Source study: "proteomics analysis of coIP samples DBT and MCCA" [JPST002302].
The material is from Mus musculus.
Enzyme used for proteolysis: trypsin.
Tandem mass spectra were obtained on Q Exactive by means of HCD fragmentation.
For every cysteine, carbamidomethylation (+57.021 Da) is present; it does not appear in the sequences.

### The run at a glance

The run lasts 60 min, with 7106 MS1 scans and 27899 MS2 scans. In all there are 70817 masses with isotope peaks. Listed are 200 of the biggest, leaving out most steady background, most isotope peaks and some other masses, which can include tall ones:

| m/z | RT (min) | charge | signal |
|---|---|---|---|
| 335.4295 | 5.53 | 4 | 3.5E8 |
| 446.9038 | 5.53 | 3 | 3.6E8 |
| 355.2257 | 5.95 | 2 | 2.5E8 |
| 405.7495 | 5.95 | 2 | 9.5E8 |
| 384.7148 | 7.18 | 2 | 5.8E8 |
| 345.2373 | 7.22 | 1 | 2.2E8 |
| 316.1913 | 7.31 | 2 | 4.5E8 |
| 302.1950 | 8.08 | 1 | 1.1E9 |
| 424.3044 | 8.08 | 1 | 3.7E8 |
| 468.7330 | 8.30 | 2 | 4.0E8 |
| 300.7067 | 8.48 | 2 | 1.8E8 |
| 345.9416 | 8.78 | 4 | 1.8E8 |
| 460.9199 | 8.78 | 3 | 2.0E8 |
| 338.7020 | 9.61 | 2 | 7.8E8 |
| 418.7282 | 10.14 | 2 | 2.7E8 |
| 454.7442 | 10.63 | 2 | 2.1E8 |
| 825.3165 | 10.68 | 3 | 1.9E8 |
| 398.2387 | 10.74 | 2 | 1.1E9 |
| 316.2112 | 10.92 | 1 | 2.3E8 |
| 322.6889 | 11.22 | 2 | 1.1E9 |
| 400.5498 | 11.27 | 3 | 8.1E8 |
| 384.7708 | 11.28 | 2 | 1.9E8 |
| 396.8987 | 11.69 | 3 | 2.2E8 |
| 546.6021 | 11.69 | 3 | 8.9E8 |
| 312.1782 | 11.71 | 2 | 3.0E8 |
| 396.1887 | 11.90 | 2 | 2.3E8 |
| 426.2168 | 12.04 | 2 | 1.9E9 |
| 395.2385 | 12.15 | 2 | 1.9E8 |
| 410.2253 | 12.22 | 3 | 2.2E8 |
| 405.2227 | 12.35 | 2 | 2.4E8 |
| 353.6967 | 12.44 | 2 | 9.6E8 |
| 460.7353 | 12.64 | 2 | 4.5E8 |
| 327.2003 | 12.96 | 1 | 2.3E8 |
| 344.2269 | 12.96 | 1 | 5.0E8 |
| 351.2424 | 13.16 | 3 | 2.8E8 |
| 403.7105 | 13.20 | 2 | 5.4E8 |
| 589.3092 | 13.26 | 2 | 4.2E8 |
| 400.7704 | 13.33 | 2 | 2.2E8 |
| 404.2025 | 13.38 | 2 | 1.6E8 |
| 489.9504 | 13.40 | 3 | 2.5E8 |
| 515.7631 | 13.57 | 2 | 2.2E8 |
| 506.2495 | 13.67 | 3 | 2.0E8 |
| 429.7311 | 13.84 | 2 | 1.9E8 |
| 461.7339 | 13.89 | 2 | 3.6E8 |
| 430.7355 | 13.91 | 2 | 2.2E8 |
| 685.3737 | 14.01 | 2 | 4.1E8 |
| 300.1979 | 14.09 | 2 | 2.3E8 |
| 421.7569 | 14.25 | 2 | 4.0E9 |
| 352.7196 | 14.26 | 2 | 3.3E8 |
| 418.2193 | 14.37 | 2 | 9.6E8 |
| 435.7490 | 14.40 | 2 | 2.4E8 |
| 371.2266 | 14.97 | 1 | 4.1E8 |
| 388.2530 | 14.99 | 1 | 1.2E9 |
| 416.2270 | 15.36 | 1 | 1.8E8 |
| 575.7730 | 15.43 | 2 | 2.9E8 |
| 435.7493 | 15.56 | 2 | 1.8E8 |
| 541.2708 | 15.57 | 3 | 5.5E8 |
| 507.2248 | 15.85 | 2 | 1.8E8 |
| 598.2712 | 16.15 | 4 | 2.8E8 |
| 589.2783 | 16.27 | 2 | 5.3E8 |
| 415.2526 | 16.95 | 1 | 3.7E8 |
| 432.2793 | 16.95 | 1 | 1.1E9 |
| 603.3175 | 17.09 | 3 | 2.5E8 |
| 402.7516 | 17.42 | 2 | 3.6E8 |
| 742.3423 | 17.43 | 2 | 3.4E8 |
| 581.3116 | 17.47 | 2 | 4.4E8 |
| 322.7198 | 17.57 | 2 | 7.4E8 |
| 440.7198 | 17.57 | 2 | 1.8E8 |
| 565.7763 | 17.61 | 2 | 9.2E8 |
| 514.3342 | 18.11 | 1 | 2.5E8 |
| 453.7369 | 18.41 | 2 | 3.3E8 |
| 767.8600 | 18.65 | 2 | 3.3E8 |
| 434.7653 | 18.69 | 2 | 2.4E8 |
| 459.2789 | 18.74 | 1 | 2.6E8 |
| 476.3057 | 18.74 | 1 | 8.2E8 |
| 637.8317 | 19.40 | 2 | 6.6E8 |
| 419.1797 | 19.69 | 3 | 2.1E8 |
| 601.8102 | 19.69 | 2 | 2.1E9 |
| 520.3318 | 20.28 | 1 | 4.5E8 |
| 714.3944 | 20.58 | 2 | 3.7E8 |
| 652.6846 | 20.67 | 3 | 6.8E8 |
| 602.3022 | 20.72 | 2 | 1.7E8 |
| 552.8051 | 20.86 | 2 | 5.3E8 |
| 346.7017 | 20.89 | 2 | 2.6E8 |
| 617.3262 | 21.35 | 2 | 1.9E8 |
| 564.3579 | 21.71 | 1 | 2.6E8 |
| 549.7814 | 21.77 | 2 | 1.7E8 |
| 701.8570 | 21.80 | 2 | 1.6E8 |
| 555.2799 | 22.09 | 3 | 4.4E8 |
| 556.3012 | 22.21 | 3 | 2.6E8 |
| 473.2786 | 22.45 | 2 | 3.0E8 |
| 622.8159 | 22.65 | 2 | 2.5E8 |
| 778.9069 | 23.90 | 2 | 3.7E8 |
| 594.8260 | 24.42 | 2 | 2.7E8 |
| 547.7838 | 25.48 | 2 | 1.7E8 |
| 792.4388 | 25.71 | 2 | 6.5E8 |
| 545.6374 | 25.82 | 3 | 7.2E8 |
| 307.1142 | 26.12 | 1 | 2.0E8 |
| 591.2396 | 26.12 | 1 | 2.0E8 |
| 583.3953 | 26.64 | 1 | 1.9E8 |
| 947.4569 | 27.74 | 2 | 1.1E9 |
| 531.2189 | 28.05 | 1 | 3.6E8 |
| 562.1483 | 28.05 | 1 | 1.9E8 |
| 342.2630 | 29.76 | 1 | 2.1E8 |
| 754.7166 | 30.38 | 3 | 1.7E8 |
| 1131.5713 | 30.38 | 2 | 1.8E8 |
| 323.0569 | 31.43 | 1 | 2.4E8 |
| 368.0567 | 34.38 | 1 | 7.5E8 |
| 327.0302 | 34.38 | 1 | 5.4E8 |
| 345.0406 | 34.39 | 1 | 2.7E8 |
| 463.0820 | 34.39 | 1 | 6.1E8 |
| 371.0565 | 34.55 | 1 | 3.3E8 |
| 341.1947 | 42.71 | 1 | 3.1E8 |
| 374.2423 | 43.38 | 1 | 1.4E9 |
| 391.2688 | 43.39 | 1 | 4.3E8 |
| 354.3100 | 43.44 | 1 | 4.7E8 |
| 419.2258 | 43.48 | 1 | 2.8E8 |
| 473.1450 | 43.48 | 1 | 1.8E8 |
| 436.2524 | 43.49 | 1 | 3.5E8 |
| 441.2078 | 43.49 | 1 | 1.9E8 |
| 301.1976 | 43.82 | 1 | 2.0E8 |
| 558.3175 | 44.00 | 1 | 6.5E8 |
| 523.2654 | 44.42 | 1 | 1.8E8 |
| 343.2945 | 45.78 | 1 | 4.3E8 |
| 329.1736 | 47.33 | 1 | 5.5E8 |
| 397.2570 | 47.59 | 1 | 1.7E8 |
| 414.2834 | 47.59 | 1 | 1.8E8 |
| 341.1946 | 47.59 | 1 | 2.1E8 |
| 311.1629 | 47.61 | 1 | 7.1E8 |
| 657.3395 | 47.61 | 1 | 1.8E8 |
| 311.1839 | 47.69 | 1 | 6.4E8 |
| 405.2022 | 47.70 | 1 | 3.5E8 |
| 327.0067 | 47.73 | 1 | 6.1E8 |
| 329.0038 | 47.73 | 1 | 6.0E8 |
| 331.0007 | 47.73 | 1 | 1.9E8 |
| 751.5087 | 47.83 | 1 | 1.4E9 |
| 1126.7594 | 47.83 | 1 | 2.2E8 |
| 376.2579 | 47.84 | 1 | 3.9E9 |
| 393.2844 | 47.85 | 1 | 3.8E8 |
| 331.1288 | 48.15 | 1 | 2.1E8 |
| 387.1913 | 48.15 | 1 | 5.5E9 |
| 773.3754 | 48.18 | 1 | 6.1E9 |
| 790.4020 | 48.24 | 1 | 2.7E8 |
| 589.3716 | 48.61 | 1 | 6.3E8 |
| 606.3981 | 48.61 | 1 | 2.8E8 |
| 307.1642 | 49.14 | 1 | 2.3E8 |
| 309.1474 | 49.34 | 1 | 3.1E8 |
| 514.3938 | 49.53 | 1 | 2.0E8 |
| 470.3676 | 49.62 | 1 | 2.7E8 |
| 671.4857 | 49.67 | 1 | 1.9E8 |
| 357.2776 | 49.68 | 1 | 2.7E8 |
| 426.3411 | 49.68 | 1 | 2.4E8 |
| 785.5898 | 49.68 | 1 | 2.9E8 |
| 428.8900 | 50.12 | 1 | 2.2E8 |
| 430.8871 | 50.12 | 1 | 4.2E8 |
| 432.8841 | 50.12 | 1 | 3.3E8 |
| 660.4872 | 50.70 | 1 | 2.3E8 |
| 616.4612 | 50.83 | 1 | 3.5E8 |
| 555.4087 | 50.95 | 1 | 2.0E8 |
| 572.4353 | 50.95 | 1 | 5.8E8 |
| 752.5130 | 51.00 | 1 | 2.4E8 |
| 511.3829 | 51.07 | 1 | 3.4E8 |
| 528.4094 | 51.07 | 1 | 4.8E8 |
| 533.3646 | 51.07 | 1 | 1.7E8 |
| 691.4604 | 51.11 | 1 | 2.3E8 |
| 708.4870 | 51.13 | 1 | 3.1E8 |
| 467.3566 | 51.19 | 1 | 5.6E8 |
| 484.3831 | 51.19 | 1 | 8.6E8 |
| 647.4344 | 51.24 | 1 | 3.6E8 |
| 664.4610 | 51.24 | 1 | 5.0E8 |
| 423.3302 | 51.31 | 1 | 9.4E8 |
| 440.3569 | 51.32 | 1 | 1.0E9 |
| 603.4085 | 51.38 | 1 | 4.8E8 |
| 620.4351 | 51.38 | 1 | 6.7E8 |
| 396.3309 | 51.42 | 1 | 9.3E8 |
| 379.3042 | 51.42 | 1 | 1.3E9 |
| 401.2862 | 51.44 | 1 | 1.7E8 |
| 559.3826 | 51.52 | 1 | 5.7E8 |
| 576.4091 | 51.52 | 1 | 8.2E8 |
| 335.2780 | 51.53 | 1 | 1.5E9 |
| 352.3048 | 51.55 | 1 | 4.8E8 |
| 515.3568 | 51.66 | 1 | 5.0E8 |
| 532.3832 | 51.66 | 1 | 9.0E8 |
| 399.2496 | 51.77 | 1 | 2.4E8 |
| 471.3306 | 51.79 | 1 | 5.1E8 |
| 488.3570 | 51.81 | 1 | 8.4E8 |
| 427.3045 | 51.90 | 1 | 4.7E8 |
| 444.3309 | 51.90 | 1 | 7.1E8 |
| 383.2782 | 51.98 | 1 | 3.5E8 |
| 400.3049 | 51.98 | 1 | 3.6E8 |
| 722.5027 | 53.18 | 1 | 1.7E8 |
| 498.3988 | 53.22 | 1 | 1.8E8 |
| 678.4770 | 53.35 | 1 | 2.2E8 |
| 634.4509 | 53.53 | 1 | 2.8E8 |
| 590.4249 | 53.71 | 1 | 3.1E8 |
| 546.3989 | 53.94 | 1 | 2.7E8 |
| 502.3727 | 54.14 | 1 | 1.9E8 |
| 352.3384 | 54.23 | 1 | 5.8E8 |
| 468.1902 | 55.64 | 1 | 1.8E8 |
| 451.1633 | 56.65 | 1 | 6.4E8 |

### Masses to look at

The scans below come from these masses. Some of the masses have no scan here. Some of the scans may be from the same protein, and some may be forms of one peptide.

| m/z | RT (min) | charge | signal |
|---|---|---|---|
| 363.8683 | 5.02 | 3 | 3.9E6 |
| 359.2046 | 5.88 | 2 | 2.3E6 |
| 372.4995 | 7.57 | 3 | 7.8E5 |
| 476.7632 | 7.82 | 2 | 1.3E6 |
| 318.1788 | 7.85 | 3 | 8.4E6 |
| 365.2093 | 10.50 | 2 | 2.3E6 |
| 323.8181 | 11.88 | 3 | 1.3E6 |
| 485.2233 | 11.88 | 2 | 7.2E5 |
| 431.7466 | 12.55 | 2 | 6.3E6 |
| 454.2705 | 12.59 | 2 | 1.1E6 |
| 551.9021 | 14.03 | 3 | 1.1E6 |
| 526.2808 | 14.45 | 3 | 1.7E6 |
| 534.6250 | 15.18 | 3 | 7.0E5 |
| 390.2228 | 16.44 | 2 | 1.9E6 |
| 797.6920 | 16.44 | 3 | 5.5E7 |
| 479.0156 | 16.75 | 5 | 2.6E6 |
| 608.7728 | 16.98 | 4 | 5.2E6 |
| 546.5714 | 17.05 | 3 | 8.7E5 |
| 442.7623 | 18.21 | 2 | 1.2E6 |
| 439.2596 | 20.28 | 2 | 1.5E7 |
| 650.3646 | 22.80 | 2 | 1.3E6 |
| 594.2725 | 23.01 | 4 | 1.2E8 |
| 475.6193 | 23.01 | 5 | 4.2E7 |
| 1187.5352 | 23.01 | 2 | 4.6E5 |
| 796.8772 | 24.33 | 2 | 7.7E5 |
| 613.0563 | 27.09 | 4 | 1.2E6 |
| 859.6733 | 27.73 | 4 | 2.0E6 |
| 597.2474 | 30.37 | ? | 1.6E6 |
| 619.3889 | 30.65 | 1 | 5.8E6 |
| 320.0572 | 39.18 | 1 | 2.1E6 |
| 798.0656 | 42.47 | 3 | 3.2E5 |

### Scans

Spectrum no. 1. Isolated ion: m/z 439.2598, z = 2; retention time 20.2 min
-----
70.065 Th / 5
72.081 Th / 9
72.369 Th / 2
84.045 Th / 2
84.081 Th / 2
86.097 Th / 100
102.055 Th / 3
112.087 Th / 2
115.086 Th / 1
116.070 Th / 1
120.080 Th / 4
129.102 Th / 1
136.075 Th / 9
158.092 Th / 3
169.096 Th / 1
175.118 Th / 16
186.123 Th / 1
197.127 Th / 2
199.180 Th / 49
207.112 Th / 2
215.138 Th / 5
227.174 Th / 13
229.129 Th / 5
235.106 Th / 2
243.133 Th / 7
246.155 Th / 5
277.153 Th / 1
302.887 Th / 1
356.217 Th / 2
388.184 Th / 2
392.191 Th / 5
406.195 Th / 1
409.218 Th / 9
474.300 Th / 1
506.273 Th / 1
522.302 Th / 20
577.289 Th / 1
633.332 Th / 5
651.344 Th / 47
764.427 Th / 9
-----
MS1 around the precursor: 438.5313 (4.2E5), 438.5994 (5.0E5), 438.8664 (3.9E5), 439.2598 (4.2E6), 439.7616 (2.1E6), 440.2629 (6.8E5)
Best match: LLELYAR 0.50; ILELYAR 0.50
From: Bifunctional glutamate/proline--tRNA ligase (Eprs1, Q8CGC7) (or a close relative)
Ion assignments (best match): 84.05 imm(E-H2O); 86.10 imm(L/I); 102.06 imm(E); 112.09 imm(R-NH3); 136.08 imm(Y); 158.09 y1-NH3; 175.12 y1; 199.18 a2; 207.11 int. YA-CO; 215.14 int. LE-CO; 227.17 b2; 229.13 y2-NH3; 235.11 int. YA; 243.13 int. LE; 246.16 y2; 277.15 int. LY; 356.22 b3; 388.18 int. ELY-H2O; 392.19 y3-NH3; 406.20 int. ELY; 409.22 y3; 522.30 y4; 633.33 y5-H2O; 651.34 y5; 764.43 y6

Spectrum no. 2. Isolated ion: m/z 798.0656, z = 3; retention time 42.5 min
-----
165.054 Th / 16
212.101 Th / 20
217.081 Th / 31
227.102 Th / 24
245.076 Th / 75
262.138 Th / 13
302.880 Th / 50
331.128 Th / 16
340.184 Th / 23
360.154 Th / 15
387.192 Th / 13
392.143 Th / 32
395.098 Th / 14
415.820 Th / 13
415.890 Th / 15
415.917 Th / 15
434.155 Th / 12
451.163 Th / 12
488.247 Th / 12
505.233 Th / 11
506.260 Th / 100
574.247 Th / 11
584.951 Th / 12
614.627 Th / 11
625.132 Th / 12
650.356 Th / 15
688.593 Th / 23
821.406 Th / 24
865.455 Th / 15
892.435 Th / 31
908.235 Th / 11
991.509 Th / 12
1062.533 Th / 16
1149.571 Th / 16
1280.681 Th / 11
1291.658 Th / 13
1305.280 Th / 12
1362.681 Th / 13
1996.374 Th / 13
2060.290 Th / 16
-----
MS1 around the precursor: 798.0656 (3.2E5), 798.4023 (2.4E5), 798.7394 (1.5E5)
Best match: N[Deamidated]EFLSPELVAAASAVADSLPFDK 0.95
From: Small ribosomal subunit protein mS31 (Mrps31, Q61733)
Ion assignments: 217.08 a2; 227.10 int. PE; 245.08 b2; 262.14 y2; 340.18 int. PEL; 360.15 int. PFD; 392.14 b3; 488.25 y4-H2O; 505.23 b4; 506.26 y4; 574.25 b5-H2O; 821.41 y7; 892.44 y8; 991.51 y9; 1062.53 y10; 1149.57 y11; 1291.66 y13; 1362.68 y14

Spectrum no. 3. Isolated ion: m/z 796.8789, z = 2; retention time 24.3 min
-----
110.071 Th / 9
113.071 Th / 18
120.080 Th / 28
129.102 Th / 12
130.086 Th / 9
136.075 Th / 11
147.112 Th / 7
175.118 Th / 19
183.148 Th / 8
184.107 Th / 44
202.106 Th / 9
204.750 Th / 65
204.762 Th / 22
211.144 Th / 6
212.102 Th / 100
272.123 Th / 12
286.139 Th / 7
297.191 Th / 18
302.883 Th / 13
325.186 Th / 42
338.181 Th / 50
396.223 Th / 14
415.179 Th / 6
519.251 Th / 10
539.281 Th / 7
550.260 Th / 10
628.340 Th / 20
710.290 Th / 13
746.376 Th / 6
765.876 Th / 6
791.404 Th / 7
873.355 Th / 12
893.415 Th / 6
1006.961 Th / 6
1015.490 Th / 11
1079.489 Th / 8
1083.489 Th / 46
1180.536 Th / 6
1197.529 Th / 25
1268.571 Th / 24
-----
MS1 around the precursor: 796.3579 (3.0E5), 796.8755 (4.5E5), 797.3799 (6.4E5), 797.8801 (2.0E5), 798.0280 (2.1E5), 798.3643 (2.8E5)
Best match: [Delta:H(2)C(2)]-NALANPLYCPDYR 0.85
From: Cytochrome b-c1 complex subunit 2, mitochondrial (Uqcrc2, Q9DB77)
Ion assignments: 113.07 a1; 136.08 imm(Y); 175.12 y1; 183.15 int. PL-CO; 184.11 a2; 211.14 int. PL; 212.10 b2; 297.19 a3; 325.19 b3; 338.18 y2; 396.22 b4; 550.26 y4; 710.29 y5; 873.36 y6; 1083.49 y8; 1197.53 y9; 1268.57 y10

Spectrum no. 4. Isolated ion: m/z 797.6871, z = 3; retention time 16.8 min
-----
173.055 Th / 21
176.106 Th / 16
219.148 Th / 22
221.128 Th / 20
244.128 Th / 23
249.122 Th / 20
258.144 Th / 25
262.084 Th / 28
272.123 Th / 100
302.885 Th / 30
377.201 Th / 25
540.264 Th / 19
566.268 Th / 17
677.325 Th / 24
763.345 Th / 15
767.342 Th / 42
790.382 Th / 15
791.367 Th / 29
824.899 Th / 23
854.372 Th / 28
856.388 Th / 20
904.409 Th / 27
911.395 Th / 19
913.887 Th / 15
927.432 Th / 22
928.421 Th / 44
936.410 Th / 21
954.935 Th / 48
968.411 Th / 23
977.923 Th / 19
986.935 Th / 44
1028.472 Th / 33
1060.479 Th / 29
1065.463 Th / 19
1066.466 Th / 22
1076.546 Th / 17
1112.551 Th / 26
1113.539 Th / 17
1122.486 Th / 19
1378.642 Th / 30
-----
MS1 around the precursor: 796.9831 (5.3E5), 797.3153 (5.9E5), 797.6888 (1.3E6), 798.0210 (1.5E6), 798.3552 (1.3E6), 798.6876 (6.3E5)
Best match: GDVFTCSVM[Oxidation]HEALHNHYTQ[Deamidated]K 0.95
Ion assignments: 173.06 b2; 221.13 int. FT-CO; 244.13 a3; 249.12 int. FT; 258.14 y2-H2O; 262.08 int. TC; 272.12 b3; 377.20 y3; 540.26 y4; 677.33 y5; 763.35 y12++; 791.37 y6; 856.39 y14++; 904.41 y15-CH4SO++; 911.40 y7-NH3; 928.42 y7; 936.41 y15++; 954.94 y16-CH4SO++; 977.92 y16-H2O++; 986.94 y16++; 1028.47 y17-CH4SO++; 1060.48 y17++; 1112.55 y9; 1378.64 y11

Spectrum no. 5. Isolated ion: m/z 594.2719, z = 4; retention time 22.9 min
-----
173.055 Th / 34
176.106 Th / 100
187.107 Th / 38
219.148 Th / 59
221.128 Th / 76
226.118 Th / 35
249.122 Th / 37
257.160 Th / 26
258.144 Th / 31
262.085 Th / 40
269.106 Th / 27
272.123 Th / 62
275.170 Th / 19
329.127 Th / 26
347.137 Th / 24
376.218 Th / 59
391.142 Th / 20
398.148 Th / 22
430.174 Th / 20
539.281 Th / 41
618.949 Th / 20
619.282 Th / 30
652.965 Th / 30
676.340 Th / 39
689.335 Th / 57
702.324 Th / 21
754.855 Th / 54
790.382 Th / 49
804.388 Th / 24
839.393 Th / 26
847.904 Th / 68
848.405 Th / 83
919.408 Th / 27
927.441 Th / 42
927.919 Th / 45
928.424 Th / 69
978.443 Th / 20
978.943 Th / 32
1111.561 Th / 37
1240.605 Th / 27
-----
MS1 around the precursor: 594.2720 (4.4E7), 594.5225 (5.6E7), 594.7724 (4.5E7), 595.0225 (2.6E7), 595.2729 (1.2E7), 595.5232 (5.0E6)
Against scan 4, this peptide measures about 16.98 Da lighter. The peaks in common include that scan's b2 and b3. Moved by the same mass, divided by the ion's charge: scan 4's y12++ to 754.86, y14++ to 847.90, y15++ to 927.92, y16++ to 978.44.
Best match: GDVFTCSVMHEALHNHYTQK 0.99
Ion assignments: 173.06 b2; 187.11 int. SV; 221.13 int. FT-CO; 226.12 y5+++; 249.12 int. FT; 257.16 y2-H2O; 258.14 y2-NH3; 262.09 int. TC; 269.11 int. MH; 272.12 b3; 275.17 y2; 329.13 int. CSV-H2O; 347.14 int. CSV; 376.22 y3; 398.15 int. MHE; 539.28 y4; 618.95 y15+++; 619.28 y15+++ isotope; 676.34 y5; 689.34 y11++; 754.86 y12++; 790.38 y6; 804.39 y13++; 839.39 y14-NH3++; 847.90 y14++; 848.41 y14++ isotope; 919.41 y15-NH3++; 927.44 y7; 927.92 y15++; 928.42 y15++ isotope; 978.44 y16++; 978.94 y16++ isotope; 1111.56 y9; 1240.61 y10

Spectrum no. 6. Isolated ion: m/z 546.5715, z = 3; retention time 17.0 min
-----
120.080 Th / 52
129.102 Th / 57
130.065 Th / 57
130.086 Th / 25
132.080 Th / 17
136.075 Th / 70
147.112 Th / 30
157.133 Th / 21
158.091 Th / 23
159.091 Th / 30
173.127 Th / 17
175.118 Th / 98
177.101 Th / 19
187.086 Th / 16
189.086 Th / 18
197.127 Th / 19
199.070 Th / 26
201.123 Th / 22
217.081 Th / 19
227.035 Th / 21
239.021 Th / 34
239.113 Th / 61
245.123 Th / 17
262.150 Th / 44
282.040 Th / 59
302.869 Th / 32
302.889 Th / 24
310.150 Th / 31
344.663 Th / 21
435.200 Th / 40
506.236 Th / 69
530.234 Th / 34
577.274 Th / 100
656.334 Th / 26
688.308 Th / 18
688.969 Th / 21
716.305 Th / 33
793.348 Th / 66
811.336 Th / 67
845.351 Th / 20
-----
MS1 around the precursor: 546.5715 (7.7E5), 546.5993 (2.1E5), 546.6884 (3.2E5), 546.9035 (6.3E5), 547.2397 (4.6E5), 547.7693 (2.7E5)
Best match: THAYGWESEAAMER 0.99
From: Cysteine desulfurase (Nfs1, Q9Z1J3)
Ion assignments: 136.08 imm(Y); 158.09 y1-NH3; 159.09 imm(W); 175.12 y1; 189.09 int. ES-CO; 199.07 int. ES-H2O; 217.08 int. ES; 239.11 b2; 310.15 b3; 435.20 y3; 506.24 y4; 530.23 b5; 577.27 y5; 688.31 y6-H2O; 716.31 b6; 793.35 y7; 845.35 b7

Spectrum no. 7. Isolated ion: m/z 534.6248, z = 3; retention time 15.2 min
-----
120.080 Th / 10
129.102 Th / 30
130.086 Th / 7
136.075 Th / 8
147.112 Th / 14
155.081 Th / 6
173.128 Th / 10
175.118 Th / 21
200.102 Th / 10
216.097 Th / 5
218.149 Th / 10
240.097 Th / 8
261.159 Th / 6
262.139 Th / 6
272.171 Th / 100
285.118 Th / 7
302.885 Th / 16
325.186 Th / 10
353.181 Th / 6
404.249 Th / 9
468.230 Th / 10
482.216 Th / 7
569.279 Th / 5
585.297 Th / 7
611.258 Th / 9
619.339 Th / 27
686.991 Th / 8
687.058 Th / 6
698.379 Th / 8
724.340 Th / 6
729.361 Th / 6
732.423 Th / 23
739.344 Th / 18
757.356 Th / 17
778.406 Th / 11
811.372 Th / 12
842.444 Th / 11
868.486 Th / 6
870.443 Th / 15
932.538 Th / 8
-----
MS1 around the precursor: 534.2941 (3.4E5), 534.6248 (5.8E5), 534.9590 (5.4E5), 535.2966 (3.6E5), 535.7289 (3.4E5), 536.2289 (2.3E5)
Best match: [Delta:H(2)C(2)]-RGNNTTSLLSQSVAK 0.70
From: Cytochrome b-c1 complex subunit 2, mitochondrial (Uqcrc2, Q9DB77), if the peptide is right
Ion assignments: 129.10 y1-H2O; 130.09 y1-NH3; 147.11 y1; 218.15 y2; 404.25 y4; 468.23 b4; 569.28 b5; 619.34 y6; 729.36 a7; 732.42 y7; 739.34 b7-H2O; 757.36 b7; 842.44 a8; 870.44 b8; 932.54 y9

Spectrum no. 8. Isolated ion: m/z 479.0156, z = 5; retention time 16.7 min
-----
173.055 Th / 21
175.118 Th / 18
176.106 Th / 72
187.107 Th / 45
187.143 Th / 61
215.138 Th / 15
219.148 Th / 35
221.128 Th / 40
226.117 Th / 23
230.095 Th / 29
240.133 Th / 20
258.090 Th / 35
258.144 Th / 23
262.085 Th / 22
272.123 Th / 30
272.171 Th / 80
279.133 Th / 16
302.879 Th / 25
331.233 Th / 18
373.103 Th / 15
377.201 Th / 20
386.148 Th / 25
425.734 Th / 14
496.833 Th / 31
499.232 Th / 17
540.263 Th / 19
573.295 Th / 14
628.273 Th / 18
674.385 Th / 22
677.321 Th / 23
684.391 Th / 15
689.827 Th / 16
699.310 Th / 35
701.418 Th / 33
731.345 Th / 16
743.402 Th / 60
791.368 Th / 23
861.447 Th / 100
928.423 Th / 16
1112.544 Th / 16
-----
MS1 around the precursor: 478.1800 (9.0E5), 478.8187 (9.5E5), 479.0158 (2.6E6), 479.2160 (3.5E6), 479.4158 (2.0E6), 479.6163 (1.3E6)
Same neutral mass as scan 4, in a different charge state and at about the same time. The peaks in common include scan 4's b2, b3, y3, y4, y5, y6, y7 and y9.
Best match: GDVFTCSVM[Oxidation]HEALHNHYTQ[Deamidated]K 0.85
Ion assignments: 173.06 b2; 258.14 y2-H2O; 272.12 b3; 377.20 y3; 540.26 y4; 677.32 y5; 689.83 y11++; 791.37 y6; 928.42 y7; 1112.54 y9

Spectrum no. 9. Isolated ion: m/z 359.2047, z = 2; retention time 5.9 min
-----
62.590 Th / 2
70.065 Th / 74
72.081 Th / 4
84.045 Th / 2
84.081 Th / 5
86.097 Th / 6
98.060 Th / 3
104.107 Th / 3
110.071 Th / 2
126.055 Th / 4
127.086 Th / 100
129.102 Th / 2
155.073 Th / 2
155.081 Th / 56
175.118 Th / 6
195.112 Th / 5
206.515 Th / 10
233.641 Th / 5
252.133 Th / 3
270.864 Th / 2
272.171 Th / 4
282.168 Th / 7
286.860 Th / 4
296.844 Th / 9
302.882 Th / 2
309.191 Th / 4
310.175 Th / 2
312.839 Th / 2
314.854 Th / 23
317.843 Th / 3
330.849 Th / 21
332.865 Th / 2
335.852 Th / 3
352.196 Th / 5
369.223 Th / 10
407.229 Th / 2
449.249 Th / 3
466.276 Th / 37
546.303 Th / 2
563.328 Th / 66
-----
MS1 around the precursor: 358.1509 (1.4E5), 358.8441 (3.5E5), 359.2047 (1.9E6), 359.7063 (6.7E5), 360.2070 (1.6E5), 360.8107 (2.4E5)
Best match: GPPPPPR 0.99
From: RNA binding motif protein, X-linked-like-1 (Rbmxl1, Q91VM5) (or a close relative)
Ion assignments: 70.07 imm(P); 127.09 a2; 155.08 b2; 175.12 y1; 195.11 int. PP; 233.64 y4++; 252.13 b3; 272.17 y2; 282.17 y5++; 352.20 y3-NH3; 369.22 y3; 449.25 y4-NH3; 466.28 y4; 546.30 y5-NH3; 563.33 y5

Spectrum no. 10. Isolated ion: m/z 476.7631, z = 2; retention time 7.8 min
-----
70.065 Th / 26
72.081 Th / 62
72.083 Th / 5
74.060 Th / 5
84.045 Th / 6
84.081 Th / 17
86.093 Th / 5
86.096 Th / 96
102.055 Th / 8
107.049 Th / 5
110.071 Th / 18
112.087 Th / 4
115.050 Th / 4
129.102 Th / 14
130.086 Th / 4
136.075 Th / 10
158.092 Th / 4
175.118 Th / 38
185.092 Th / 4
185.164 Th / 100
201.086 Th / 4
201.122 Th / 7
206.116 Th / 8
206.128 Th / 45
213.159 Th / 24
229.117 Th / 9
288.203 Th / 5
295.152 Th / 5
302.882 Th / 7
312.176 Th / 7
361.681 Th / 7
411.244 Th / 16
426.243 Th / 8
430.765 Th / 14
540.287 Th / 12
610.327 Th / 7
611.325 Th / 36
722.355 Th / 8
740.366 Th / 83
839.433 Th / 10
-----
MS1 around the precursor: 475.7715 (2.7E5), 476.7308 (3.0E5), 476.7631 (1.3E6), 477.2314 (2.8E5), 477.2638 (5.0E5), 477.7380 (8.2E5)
Best match: LVEAEVHR 0.99
From: 5'-AMP-activated protein kinase subunit gamma-1 (Prkag1, O54950)
Ion assignments: 72.08 imm(V); 84.05 imm(E-H2O); 86.10 imm(L/I); 102.06 imm(E); 110.07 imm(H); 112.09 imm(R-NH3); 158.09 y1-NH3; 175.12 y1; 185.16 a2; 201.09 int. EA; 201.12 int. VE-CO; 213.16 b2; 229.12 int. VE; 295.15 y2-NH3; 312.18 y2; 361.68 y6-H2O++; 411.24 y3; 540.29 y4; 611.33 y5; 722.36 y6-H2O; 740.37 y6; 839.43 y7

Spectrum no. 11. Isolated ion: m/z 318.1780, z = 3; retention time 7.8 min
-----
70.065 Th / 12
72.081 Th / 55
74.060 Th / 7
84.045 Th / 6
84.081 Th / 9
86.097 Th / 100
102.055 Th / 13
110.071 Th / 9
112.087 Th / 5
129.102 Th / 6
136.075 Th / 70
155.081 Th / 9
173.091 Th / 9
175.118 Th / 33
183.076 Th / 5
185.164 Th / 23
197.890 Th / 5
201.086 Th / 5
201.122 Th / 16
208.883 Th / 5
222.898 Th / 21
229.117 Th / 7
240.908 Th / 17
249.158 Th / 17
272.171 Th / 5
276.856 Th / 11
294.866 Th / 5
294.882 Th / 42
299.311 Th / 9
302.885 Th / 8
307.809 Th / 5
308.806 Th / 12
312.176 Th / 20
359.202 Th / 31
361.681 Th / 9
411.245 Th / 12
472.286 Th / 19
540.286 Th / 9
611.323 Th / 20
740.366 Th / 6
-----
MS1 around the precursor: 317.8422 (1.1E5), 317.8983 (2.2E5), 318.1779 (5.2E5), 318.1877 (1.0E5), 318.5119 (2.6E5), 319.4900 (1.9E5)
The same neutral mass as scan 10, at another charge and at about the same time. The peaks in common include that scan's y1, y2, y3, y4, y5 and y6.
Best match: LVEAEVHR 0.99
From: 5'-AMP-activated protein kinase subunit gamma-1 (Prkag1, O54950)
Ion assignments: 72.08 imm(V); 84.05 imm(E-H2O); 86.10 imm(L/I); 102.06 imm(E); 110.07 imm(H); 112.09 imm(R-NH3); 173.09 int. EA-CO; 175.12 y1; 183.08 int. EA-H2O; 185.16 a2; 201.09 int. EA; 201.12 int. VE-CO; 229.12 int. VE; 312.18 y2; 361.68 y6-H2O++; 411.25 y3; 540.29 y4; 611.32 y5; 740.37 y6

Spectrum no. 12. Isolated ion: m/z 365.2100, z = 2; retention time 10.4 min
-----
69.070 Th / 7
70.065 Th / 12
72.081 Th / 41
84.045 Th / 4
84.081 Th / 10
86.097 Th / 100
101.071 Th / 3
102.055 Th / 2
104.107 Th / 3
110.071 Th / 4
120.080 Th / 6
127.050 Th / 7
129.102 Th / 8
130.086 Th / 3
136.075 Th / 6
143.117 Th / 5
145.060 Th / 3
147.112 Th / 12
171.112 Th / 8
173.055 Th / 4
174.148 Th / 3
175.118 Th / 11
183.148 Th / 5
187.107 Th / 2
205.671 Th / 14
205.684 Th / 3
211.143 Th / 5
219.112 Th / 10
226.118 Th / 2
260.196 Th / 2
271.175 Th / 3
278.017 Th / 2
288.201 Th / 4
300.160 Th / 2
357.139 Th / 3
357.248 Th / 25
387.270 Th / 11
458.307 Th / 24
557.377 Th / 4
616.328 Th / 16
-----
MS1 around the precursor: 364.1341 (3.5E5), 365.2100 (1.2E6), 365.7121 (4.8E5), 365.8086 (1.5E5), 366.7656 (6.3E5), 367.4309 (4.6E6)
Best match: IGSDPLK 0.98
From: Triadin (Trdn, E9Q9K5)
Ion assignments: 70.07 imm(P); 84.08 imm(K-NH3); 86.10 imm(L/I); 127.05 int. GS-H2O; 129.10 y1-H2O; 130.09 y1-NH3; 143.12 a2; 145.06 int. GS; 147.11 y1; 171.11 b2; 183.15 int. PL-CO; 211.14 int. PL; 260.20 y2; 357.14 int. GSDP; 357.25 y3; 616.33 y6

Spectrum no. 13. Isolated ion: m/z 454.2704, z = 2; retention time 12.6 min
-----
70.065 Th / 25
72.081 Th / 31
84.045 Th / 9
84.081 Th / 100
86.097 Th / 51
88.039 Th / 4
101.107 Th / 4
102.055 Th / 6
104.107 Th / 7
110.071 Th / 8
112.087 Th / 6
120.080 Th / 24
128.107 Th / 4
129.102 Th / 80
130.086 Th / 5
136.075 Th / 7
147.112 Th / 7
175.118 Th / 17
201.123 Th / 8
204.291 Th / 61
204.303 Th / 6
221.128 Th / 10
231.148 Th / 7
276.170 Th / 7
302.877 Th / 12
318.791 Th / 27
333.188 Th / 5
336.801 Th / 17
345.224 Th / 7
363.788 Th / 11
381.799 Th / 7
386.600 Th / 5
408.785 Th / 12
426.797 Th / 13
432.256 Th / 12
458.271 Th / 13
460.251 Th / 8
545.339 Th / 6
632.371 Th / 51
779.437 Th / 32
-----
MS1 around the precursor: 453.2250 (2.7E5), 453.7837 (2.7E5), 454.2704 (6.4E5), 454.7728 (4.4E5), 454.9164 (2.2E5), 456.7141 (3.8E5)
Best match: KFSIVGTR 0.99
From: Tropomodulin-1 (Tmod1, P49813)
Ion assignments: 72.08 imm(V); 84.08 imm(K-NH3); 86.10 imm(L/I); 101.11 a1; 112.09 imm(R-NH3); 120.08 imm(F); 175.12 y1; 276.17 b2; 333.19 y3; 432.26 y4; 458.27 b4-H2O; 545.34 y5; 632.37 b6; 779.44 y7

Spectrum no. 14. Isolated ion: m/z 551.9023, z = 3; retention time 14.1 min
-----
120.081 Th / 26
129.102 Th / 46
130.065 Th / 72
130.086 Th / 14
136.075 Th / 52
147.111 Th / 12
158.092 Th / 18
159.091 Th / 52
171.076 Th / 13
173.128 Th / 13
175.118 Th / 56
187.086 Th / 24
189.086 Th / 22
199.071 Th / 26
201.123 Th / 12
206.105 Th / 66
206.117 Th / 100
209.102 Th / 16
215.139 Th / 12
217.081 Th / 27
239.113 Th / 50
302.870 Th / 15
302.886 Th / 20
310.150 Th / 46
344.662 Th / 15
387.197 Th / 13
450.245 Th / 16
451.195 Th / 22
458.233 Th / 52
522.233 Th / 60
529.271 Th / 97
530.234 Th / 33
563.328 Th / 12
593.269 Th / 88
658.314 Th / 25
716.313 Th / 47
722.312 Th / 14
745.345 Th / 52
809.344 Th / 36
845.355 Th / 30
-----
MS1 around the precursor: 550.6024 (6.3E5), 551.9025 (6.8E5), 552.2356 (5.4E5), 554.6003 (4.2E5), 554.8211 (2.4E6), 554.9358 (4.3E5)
Relative to scan 6, this peptide measures about 15.99 Da heavier. Recurring here: that scan's b2, b3, b5, b6, b7 and y1. Shifted by that mass: that scan's y3 to 451.20, y4 to 522.23, y5 to 593.27, y7 to 809.34.
Best match: THAYGWESEAAM[Oxidation]ER 0.99
From: Cysteine desulfurase (Nfs1, Q9Z1J3)
Ion assignments: 136.08 imm(Y); 158.09 y1-NH3; 159.09 imm(W); 175.12 y1; 189.09 int. ES-CO; 199.07 int. ES-H2O; 209.10 int. HA; 217.08 int. ES; 239.11 b2; 310.15 b3; 387.20 y3-CH4SO; 451.20 y3; 458.23 y4-CH4SO; 522.23 y4; 529.27 y5-CH4SO; 530.23 b5; 593.27 y5; 658.31 y6-CH4SO; 716.31 b6; 722.31 y6; 745.35 y7-CH4SO; 809.34 y7; 845.36 b7

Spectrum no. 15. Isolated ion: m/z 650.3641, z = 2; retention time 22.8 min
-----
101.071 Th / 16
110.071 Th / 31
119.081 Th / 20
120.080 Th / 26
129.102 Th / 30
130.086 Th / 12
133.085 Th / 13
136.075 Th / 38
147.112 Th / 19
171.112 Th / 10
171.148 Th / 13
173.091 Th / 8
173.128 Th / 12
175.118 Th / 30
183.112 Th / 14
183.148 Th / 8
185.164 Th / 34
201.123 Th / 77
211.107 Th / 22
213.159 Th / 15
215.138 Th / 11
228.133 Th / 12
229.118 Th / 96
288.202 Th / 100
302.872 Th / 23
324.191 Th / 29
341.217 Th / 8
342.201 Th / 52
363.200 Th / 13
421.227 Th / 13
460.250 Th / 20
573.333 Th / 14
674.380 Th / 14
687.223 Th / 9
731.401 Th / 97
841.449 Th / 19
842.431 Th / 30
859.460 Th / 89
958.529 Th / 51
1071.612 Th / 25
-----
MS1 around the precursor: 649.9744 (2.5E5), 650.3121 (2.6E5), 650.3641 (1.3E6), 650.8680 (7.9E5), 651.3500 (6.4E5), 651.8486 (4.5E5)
Best match: EVLVQGTIGDLR 0.99
From: Trans-1,2-dihydrobenzene-1,2-diol dehydrogenase (Dhdh, Q9DBB8)
Ion assignments: 101.07 imm(Q); 171.11 int. IG; 175.12 y1; 185.16 int. VL-CO; 201.12 a2; 211.11 b2-H2O; 213.16 int. VL; 215.14 int. TI; 228.13 int. VQ; 229.12 b2; 288.20 y2; 324.19 b3-H2O; 341.22 int. LVQ; 342.20 b3; 421.23 y8-H2O++; 460.25 y4; 573.33 y5; 674.38 y6; 731.40 y7; 841.45 y8-H2O; 842.43 y8-NH3; 859.46 y8; 958.53 y9; 1071.61 y10

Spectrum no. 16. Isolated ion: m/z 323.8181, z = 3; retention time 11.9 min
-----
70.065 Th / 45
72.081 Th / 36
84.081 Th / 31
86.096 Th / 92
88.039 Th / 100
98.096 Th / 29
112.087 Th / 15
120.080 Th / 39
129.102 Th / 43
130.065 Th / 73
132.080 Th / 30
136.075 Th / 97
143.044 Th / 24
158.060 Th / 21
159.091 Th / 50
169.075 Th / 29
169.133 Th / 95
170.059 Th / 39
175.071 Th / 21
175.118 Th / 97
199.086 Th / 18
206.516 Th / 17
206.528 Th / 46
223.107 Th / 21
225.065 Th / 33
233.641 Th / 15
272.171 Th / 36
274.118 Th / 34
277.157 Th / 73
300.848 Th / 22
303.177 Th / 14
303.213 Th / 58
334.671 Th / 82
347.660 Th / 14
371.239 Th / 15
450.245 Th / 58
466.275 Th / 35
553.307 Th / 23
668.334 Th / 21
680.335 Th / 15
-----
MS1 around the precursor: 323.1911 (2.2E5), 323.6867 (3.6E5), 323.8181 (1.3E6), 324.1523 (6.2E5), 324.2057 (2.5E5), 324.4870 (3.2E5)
Best match: DWDSYKR 0.99
From: Ficolin-1 (Fcn1, O70165)
Ion assignments: 84.08 imm(K-NH3); 88.04 a1; 112.09 imm(R-NH3); 136.08 imm(Y); 159.09 imm(W); 175.12 y1; 233.64 y3++; 274.12 a2; 277.16 y4++; 303.21 y2; 334.67 y5++; 466.28 y3; 553.31 y4; 668.33 y5

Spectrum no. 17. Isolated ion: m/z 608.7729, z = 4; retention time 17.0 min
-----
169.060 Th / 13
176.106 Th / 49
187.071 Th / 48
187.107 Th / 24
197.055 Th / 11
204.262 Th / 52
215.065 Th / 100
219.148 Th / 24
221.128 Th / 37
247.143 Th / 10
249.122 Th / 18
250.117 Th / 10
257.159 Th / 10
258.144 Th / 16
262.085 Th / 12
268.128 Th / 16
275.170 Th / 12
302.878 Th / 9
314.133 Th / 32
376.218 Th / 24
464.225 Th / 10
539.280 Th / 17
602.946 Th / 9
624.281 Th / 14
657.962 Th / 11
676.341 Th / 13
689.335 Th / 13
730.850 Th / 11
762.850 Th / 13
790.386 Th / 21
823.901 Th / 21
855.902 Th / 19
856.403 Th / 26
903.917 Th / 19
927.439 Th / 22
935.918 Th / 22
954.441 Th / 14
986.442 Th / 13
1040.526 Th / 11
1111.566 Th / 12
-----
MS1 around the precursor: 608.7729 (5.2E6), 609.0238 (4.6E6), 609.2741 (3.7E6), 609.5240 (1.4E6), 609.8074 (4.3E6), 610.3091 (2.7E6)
Relative to scan 5, the neutral mass is about 58.00 Da heavier. The peaks in common include that scan's y2, y3, y4, y5, y6, y7, y9 and y11++.
Best match: [Acetyl]-GDVFTCSVM[Oxidation]HEALHNHYTQK 0.85
Ion assignments: 187.07 a2; 187.11 int. SV; 197.06 b2-H2O; 215.07 b2; 219.15 int. VF-CO; 221.13 int. FT-CO; 247.14 int. VF; 249.12 int. FT; 257.16 y2-H2O; 258.14 y2-NH3; 262.09 int. TC; 275.17 y2; 314.13 b3; 376.22 y3; 464.23 y7++; 539.28 y4; 624.28 y15+++; 657.96 y16+++; 676.34 y5; 689.34 y11++; 730.85 y12-CH4SO++; 762.85 y12++; 790.39 y6; 823.90 y14-CH4SO++; 855.90 y14++; 856.40 y14++ isotope; 903.92 y15-CH4SO++; 927.44 y7; 935.92 y15++; 954.44 y16-CH4SO++; 986.44 y16++; 1040.53 y8; 1111.57 y9

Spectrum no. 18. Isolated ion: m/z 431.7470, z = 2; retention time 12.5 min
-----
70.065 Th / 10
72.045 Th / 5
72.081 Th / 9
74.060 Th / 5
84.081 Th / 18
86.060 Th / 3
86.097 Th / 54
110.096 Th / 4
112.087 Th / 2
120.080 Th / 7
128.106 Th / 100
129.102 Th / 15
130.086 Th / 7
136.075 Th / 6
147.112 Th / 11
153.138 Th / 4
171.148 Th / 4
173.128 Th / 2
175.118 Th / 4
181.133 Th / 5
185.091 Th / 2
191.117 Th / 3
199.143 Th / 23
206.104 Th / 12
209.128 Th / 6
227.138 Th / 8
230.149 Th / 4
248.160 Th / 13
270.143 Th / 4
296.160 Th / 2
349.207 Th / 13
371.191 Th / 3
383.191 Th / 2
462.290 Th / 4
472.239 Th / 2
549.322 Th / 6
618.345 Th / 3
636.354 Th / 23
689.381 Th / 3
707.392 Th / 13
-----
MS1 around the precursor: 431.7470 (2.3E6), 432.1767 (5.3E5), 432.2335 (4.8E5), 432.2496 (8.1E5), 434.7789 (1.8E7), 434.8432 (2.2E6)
Best match: [Acetyl]-LASSLTTK 0.85
From: Cytochrome b-c1 complex subunit 2, mitochondrial (Uqcrc2, Q9DB77)
Ion assignments: 74.06 imm(T); 84.08 imm(K-NH3); 86.10 imm(L/I); 128.11 a1; 129.10 y1-H2O; 130.09 y1-NH3; 147.11 y1; 199.14 a2; 209.13 b2-H2O; 227.14 b2; 230.15 y2-H2O; 248.16 y2; 296.16 b3-H2O; 349.21 y3; 383.19 b4-H2O; 462.29 y4; 549.32 y5; 618.35 y6-H2O; 636.35 y6; 689.38 y7-H2O; 707.39 y7

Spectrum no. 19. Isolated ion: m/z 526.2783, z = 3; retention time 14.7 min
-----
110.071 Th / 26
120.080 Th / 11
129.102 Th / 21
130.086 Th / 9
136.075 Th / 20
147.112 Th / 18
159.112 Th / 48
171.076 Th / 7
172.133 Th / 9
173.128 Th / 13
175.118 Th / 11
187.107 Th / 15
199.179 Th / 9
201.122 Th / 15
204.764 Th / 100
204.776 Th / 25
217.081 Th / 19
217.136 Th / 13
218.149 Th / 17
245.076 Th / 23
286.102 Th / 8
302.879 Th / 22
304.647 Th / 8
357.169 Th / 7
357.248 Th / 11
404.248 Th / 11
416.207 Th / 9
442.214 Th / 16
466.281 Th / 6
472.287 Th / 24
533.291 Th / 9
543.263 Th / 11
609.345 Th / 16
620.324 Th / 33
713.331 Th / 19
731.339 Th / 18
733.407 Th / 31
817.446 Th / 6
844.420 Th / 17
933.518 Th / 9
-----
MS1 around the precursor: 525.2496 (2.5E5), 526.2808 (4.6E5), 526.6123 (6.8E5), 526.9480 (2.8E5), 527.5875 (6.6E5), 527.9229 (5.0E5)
Best match: RGNNTTSLLSQ[Deamidated]SVAK 0.99
From: Cytochrome b-c1 complex subunit 2, mitochondrial (Uqcrc2, Q9DB77)
Ion assignments: 129.10 y1-H2O; 130.09 y1-NH3; 147.11 y1; 159.11 y3++; 187.11 int. SV; 201.12 y2-NH3; 217.08 int. SQ[Deamidated]; 218.15 y2; 357.17 b7-H2O++; 404.25 y4; 442.21 b4; 533.29 y5; 543.26 b5; 620.32 y6; 713.33 b7-H2O; 731.34 b7; 733.41 y7; 844.42 b8; 933.52 y9

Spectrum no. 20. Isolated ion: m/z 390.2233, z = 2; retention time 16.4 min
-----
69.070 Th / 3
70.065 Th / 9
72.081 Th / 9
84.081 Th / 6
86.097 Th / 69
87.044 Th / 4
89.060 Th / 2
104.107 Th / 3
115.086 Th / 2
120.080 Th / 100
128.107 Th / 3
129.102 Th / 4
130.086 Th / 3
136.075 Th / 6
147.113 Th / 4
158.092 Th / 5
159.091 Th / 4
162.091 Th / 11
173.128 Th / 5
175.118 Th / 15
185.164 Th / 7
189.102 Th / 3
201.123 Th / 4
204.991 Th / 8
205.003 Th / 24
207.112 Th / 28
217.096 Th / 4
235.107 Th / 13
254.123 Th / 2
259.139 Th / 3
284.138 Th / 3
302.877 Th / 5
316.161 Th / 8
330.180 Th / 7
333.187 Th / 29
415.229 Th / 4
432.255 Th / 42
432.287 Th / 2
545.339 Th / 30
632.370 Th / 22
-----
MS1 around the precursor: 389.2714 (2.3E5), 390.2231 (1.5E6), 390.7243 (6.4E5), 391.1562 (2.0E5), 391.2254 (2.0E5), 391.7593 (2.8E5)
Against scan 13, this peptide measures about 128.09 Da lighter. The peaks in common include scan 13's y1, y3, y4 and y5.
Best match: FSIVGTR 0.98
From: Tropomodulin-1 (Tmod1, P49813)
Ion assignments: 72.08 imm(V); 86.10 imm(L/I); 120.08 imm(F); 158.09 y1-NH3; 173.13 int. SI-CO; 175.12 y1; 201.12 int. SI; 207.11 a2; 217.10 b2-H2O; 235.11 b2; 259.14 y2-NH3; 316.16 y3-NH3; 330.18 b3-H2O; 333.19 y3; 415.23 y4-NH3; 432.26 y4; 545.34 y5; 632.37 y6

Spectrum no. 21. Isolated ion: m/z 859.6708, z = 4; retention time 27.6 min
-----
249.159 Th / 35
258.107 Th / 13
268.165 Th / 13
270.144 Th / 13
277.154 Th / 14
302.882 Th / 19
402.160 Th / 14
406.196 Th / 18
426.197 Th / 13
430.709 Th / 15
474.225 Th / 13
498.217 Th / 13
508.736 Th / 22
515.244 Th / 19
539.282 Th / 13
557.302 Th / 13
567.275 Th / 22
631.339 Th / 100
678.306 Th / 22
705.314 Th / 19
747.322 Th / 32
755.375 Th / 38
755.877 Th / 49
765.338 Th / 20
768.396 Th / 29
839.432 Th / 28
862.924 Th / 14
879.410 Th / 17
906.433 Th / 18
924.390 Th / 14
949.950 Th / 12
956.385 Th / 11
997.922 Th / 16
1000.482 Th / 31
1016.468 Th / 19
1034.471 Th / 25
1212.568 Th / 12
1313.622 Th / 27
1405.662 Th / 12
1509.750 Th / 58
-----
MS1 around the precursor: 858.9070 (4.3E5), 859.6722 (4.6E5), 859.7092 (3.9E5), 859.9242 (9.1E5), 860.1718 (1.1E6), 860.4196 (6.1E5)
Best match: [Acetyl]-QSSGLYSLSSVVSVTSSSQPVTCNVAHPATNTK 0.40
Ion assignments: 249.16 int. LY-CO; 258.11 b2; 270.14 int. PAT; 277.15 int. LY; 402.16 b4; 498.22 b5-NH3; 515.24 b5; 631.34 y6; 678.31 b6; 747.32 b7-H2O; 755.38 y14++; 755.88 y14++ isotope; 765.34 b7; 768.40 y7; 839.43 y8; 862.92 y16++; 906.43 y17++; 949.95 y18++; 1000.48 y19++; 1034.47 b10-H2O; 1212.57 y11; 1313.62 y12; 1509.75 y14

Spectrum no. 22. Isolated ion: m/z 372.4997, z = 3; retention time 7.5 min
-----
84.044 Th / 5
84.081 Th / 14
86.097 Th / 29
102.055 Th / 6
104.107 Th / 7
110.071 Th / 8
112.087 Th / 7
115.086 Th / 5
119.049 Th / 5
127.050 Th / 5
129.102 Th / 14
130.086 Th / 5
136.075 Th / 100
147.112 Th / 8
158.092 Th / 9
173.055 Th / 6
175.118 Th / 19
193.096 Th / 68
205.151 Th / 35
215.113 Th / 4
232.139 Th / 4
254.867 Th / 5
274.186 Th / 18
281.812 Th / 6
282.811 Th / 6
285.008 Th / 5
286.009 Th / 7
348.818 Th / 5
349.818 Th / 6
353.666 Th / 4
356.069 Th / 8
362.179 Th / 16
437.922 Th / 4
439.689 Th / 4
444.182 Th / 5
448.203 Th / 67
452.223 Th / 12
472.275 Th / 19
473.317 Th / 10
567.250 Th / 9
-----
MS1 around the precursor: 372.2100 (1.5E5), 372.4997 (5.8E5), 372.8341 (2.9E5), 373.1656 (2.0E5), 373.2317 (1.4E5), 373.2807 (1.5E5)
Best match: GYGDRDGYGR 0.99
From: RNA binding motif protein, X-linked-like-1 (Rbmxl1, Q91VM5)
Ion assignments: 112.09 imm(R-NH3); 136.08 imm(Y); 158.09 y1-NH3; 173.06 int. GD; 175.12 y1; 193.10 a2; 215.11 y2-NH3; 232.14 y2; 353.67 y6-NH3++; 362.18 y6++; 439.69 y8-NH3++; 444.18 int. GDRD; 448.20 y8++; 452.22 y4; 567.25 y5

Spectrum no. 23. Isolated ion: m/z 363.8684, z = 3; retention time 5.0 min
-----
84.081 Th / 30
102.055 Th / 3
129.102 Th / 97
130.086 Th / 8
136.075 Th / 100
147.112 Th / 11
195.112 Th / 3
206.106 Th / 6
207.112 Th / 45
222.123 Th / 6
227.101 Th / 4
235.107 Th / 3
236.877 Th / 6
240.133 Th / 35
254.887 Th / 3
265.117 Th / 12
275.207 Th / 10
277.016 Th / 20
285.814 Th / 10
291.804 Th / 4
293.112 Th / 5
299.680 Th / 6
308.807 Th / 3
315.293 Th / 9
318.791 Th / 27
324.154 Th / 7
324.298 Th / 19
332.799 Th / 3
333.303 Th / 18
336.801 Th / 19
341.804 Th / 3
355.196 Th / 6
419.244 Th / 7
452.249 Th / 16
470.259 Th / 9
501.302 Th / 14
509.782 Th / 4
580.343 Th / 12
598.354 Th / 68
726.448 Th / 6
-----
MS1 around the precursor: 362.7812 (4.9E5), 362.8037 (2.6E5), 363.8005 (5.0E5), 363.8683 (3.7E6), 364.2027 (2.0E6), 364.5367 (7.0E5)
Best match: AYEKPPEKK 0.99
From: Interleukin enhancer-binding factor 2 (Ilf2, Q9CXY6)
Ion assignments: 84.08 imm(K-NH3); 102.06 imm(E); 129.10 y1-H2O; 130.09 y1-NH3; 136.08 imm(Y); 147.11 y1; 195.11 int. PP; 207.11 a2; 227.10 int. PE; 235.11 b2; 265.12 int. YE-CO; 275.21 y2; 293.11 int. YE; 299.68 y5++; 324.15 int. PPE; 355.20 int. EKP; 419.24 y7-H2O++; 452.25 int. EKPP; 501.30 y4; 509.78 y8++; 580.34 y5-H2O; 598.35 y5; 726.45 y6

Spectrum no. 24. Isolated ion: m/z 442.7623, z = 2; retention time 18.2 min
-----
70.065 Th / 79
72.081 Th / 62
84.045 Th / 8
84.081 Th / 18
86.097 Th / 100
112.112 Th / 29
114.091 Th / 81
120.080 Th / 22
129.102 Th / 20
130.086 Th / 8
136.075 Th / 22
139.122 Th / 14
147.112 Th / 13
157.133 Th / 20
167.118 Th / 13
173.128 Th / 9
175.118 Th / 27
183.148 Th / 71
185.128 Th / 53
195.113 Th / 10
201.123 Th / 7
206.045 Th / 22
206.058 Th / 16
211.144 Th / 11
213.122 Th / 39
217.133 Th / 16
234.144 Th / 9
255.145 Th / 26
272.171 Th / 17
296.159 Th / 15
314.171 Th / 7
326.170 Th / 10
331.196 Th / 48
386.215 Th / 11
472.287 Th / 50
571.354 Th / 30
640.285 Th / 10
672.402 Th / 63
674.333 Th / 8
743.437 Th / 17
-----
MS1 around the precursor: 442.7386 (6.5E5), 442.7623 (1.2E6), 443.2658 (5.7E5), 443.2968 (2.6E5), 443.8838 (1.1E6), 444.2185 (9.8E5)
Best match: none found

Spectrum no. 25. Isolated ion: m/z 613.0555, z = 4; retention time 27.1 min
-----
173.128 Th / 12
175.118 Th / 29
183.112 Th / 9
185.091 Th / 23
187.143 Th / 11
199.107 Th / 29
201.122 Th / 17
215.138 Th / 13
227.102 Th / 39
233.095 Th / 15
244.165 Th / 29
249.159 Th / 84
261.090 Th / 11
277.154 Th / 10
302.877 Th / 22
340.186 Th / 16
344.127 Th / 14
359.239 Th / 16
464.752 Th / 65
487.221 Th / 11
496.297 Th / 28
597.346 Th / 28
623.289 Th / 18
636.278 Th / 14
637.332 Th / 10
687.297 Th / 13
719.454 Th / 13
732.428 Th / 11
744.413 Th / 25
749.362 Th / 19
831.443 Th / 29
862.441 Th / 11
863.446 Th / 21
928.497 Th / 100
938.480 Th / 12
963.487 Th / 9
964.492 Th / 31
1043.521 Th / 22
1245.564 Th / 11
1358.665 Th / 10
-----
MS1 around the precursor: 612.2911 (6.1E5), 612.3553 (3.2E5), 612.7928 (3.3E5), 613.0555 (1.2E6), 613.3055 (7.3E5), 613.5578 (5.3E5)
Best match: YLPELM[Oxidation]AEKDSLDPSFTHALR 0.99
From: KH domain-containing, RNA-binding, signal transduction-associated protein 3 (Khdrbs3, Q9R226)
Ion assignments: 173.13 int. SL-CO; 175.12 y1; 183.11 int. SL-H2O; 185.09 int. PS; 199.11 int. PE-CO; 201.12 int. SL; 227.10 int. PE; 249.16 a2; 277.15 b2; 340.19 int. LPE; 359.24 y3; 464.75 y8++; 487.22 int. PELM[Oxidation]; 496.30 y4; 597.35 y5; 687.30 int. PELM[Oxidation]AE; 744.41 y6; 831.44 y7; 928.50 y8; 1043.52 y9; 1358.67 y12

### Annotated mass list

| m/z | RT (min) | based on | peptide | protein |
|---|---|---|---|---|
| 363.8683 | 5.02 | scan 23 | AYEKPPEKK | Ilf2 |
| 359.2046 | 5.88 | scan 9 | GPPPPPR | Rbmxl1 (or a close relative) |
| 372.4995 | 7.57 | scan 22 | GYGDRDGYGR | Rbmxl1 |
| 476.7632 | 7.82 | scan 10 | LVEAEVHR | Prkag1 |
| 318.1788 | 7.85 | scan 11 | LVEAEVHR | Prkag1 |
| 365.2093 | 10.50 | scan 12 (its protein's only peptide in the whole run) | IGSDPLK | Trdn (rests on one peptide) |
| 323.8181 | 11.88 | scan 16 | DWDSYKR | Fcn1 |
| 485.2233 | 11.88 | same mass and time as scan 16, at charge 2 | DWDSYKR | Fcn1 |
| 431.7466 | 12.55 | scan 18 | [Acetyl]-LASSLTTK | Uqcrc2 |
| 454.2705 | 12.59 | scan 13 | KFSIVGTR | Tmod1 |
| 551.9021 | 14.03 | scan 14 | THAYGWESEAAM[Oxidation]ER | Nfs1 |
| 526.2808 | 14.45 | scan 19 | RGNNTTSLLSQ[Deamidated]SVAK | Uqcrc2 |
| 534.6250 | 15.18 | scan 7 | [Delta:H(2)C(2)]-RGNNTTSLLSQSVAK (uncertain) | Uqcrc2, if the peptide is right |
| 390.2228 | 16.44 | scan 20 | FSIVGTR | Tmod1 |
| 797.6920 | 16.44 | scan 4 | GDVFTCSVM[Oxidation]HEALHNHYTQ[Deamidated]K | - |
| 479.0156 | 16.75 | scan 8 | GDVFTCSVM[Oxidation]HEALHNHYTQ[Deamidated]K | - |
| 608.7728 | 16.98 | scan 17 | [Acetyl]-GDVFTCSVM[Oxidation]HEALHNHYTQK | - |
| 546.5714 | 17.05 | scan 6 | THAYGWESEAAMER | Nfs1 |
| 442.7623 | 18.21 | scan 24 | unlabelled | - |
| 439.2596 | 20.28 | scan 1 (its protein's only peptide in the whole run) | LLELYAR (I or L uncertain) | Eprs1 (or a close relative) (rests on one peptide) |
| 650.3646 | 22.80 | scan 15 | EVLVQGTIGDLR | Dhdh |
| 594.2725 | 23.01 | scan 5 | GDVFTCSVMHEALHNHYTQK | - |
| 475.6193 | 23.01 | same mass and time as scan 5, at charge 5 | GDVFTCSVMHEALHNHYTQK | - |
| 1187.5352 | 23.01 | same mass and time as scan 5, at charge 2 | GDVFTCSVMHEALHNHYTQK | - |
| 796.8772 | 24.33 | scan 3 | [Delta:H(2)C(2)]-NALANPLYCPDYR | Uqcrc2 |
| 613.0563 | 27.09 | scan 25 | YLPELM[Oxidation]AEKDSLDPSFTHALR | Khdrbs3 |
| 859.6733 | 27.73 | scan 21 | [Acetyl]-QSSGLYSLSSVVSVTSSSQPVTCNVAHPATNTK (only a guess) | - |
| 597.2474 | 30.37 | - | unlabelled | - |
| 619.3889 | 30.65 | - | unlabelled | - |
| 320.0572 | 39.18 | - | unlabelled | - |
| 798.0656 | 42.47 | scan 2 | N[Deamidated]EFLSPELVAAASAVADSLPFDK | Mrps31 |

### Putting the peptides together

- Scans 3, 18 and 19: 3 peptides of Cytochrome b-c1 complex subunit 2, mitochondrial (Uqcrc2, Q9DB77). These scans cover residues 85-92, 184-196 and 301-315 of its 453 residues. Scan 7 may belong here too.
- Scans 9 and 22: 2 peptides of RNA binding motif protein, X-linked-like-1 (Rbmxl1, Q91VM5). These scans cover residues 95-101 and 256-265 of its 388 residues. 1 of the peptides could also come from a close relative.
- Scans 13 and 20: 2 peptides of Tropomodulin-1 (Tmod1, P49813). These scans cover residues 228-235 of its 359 residues.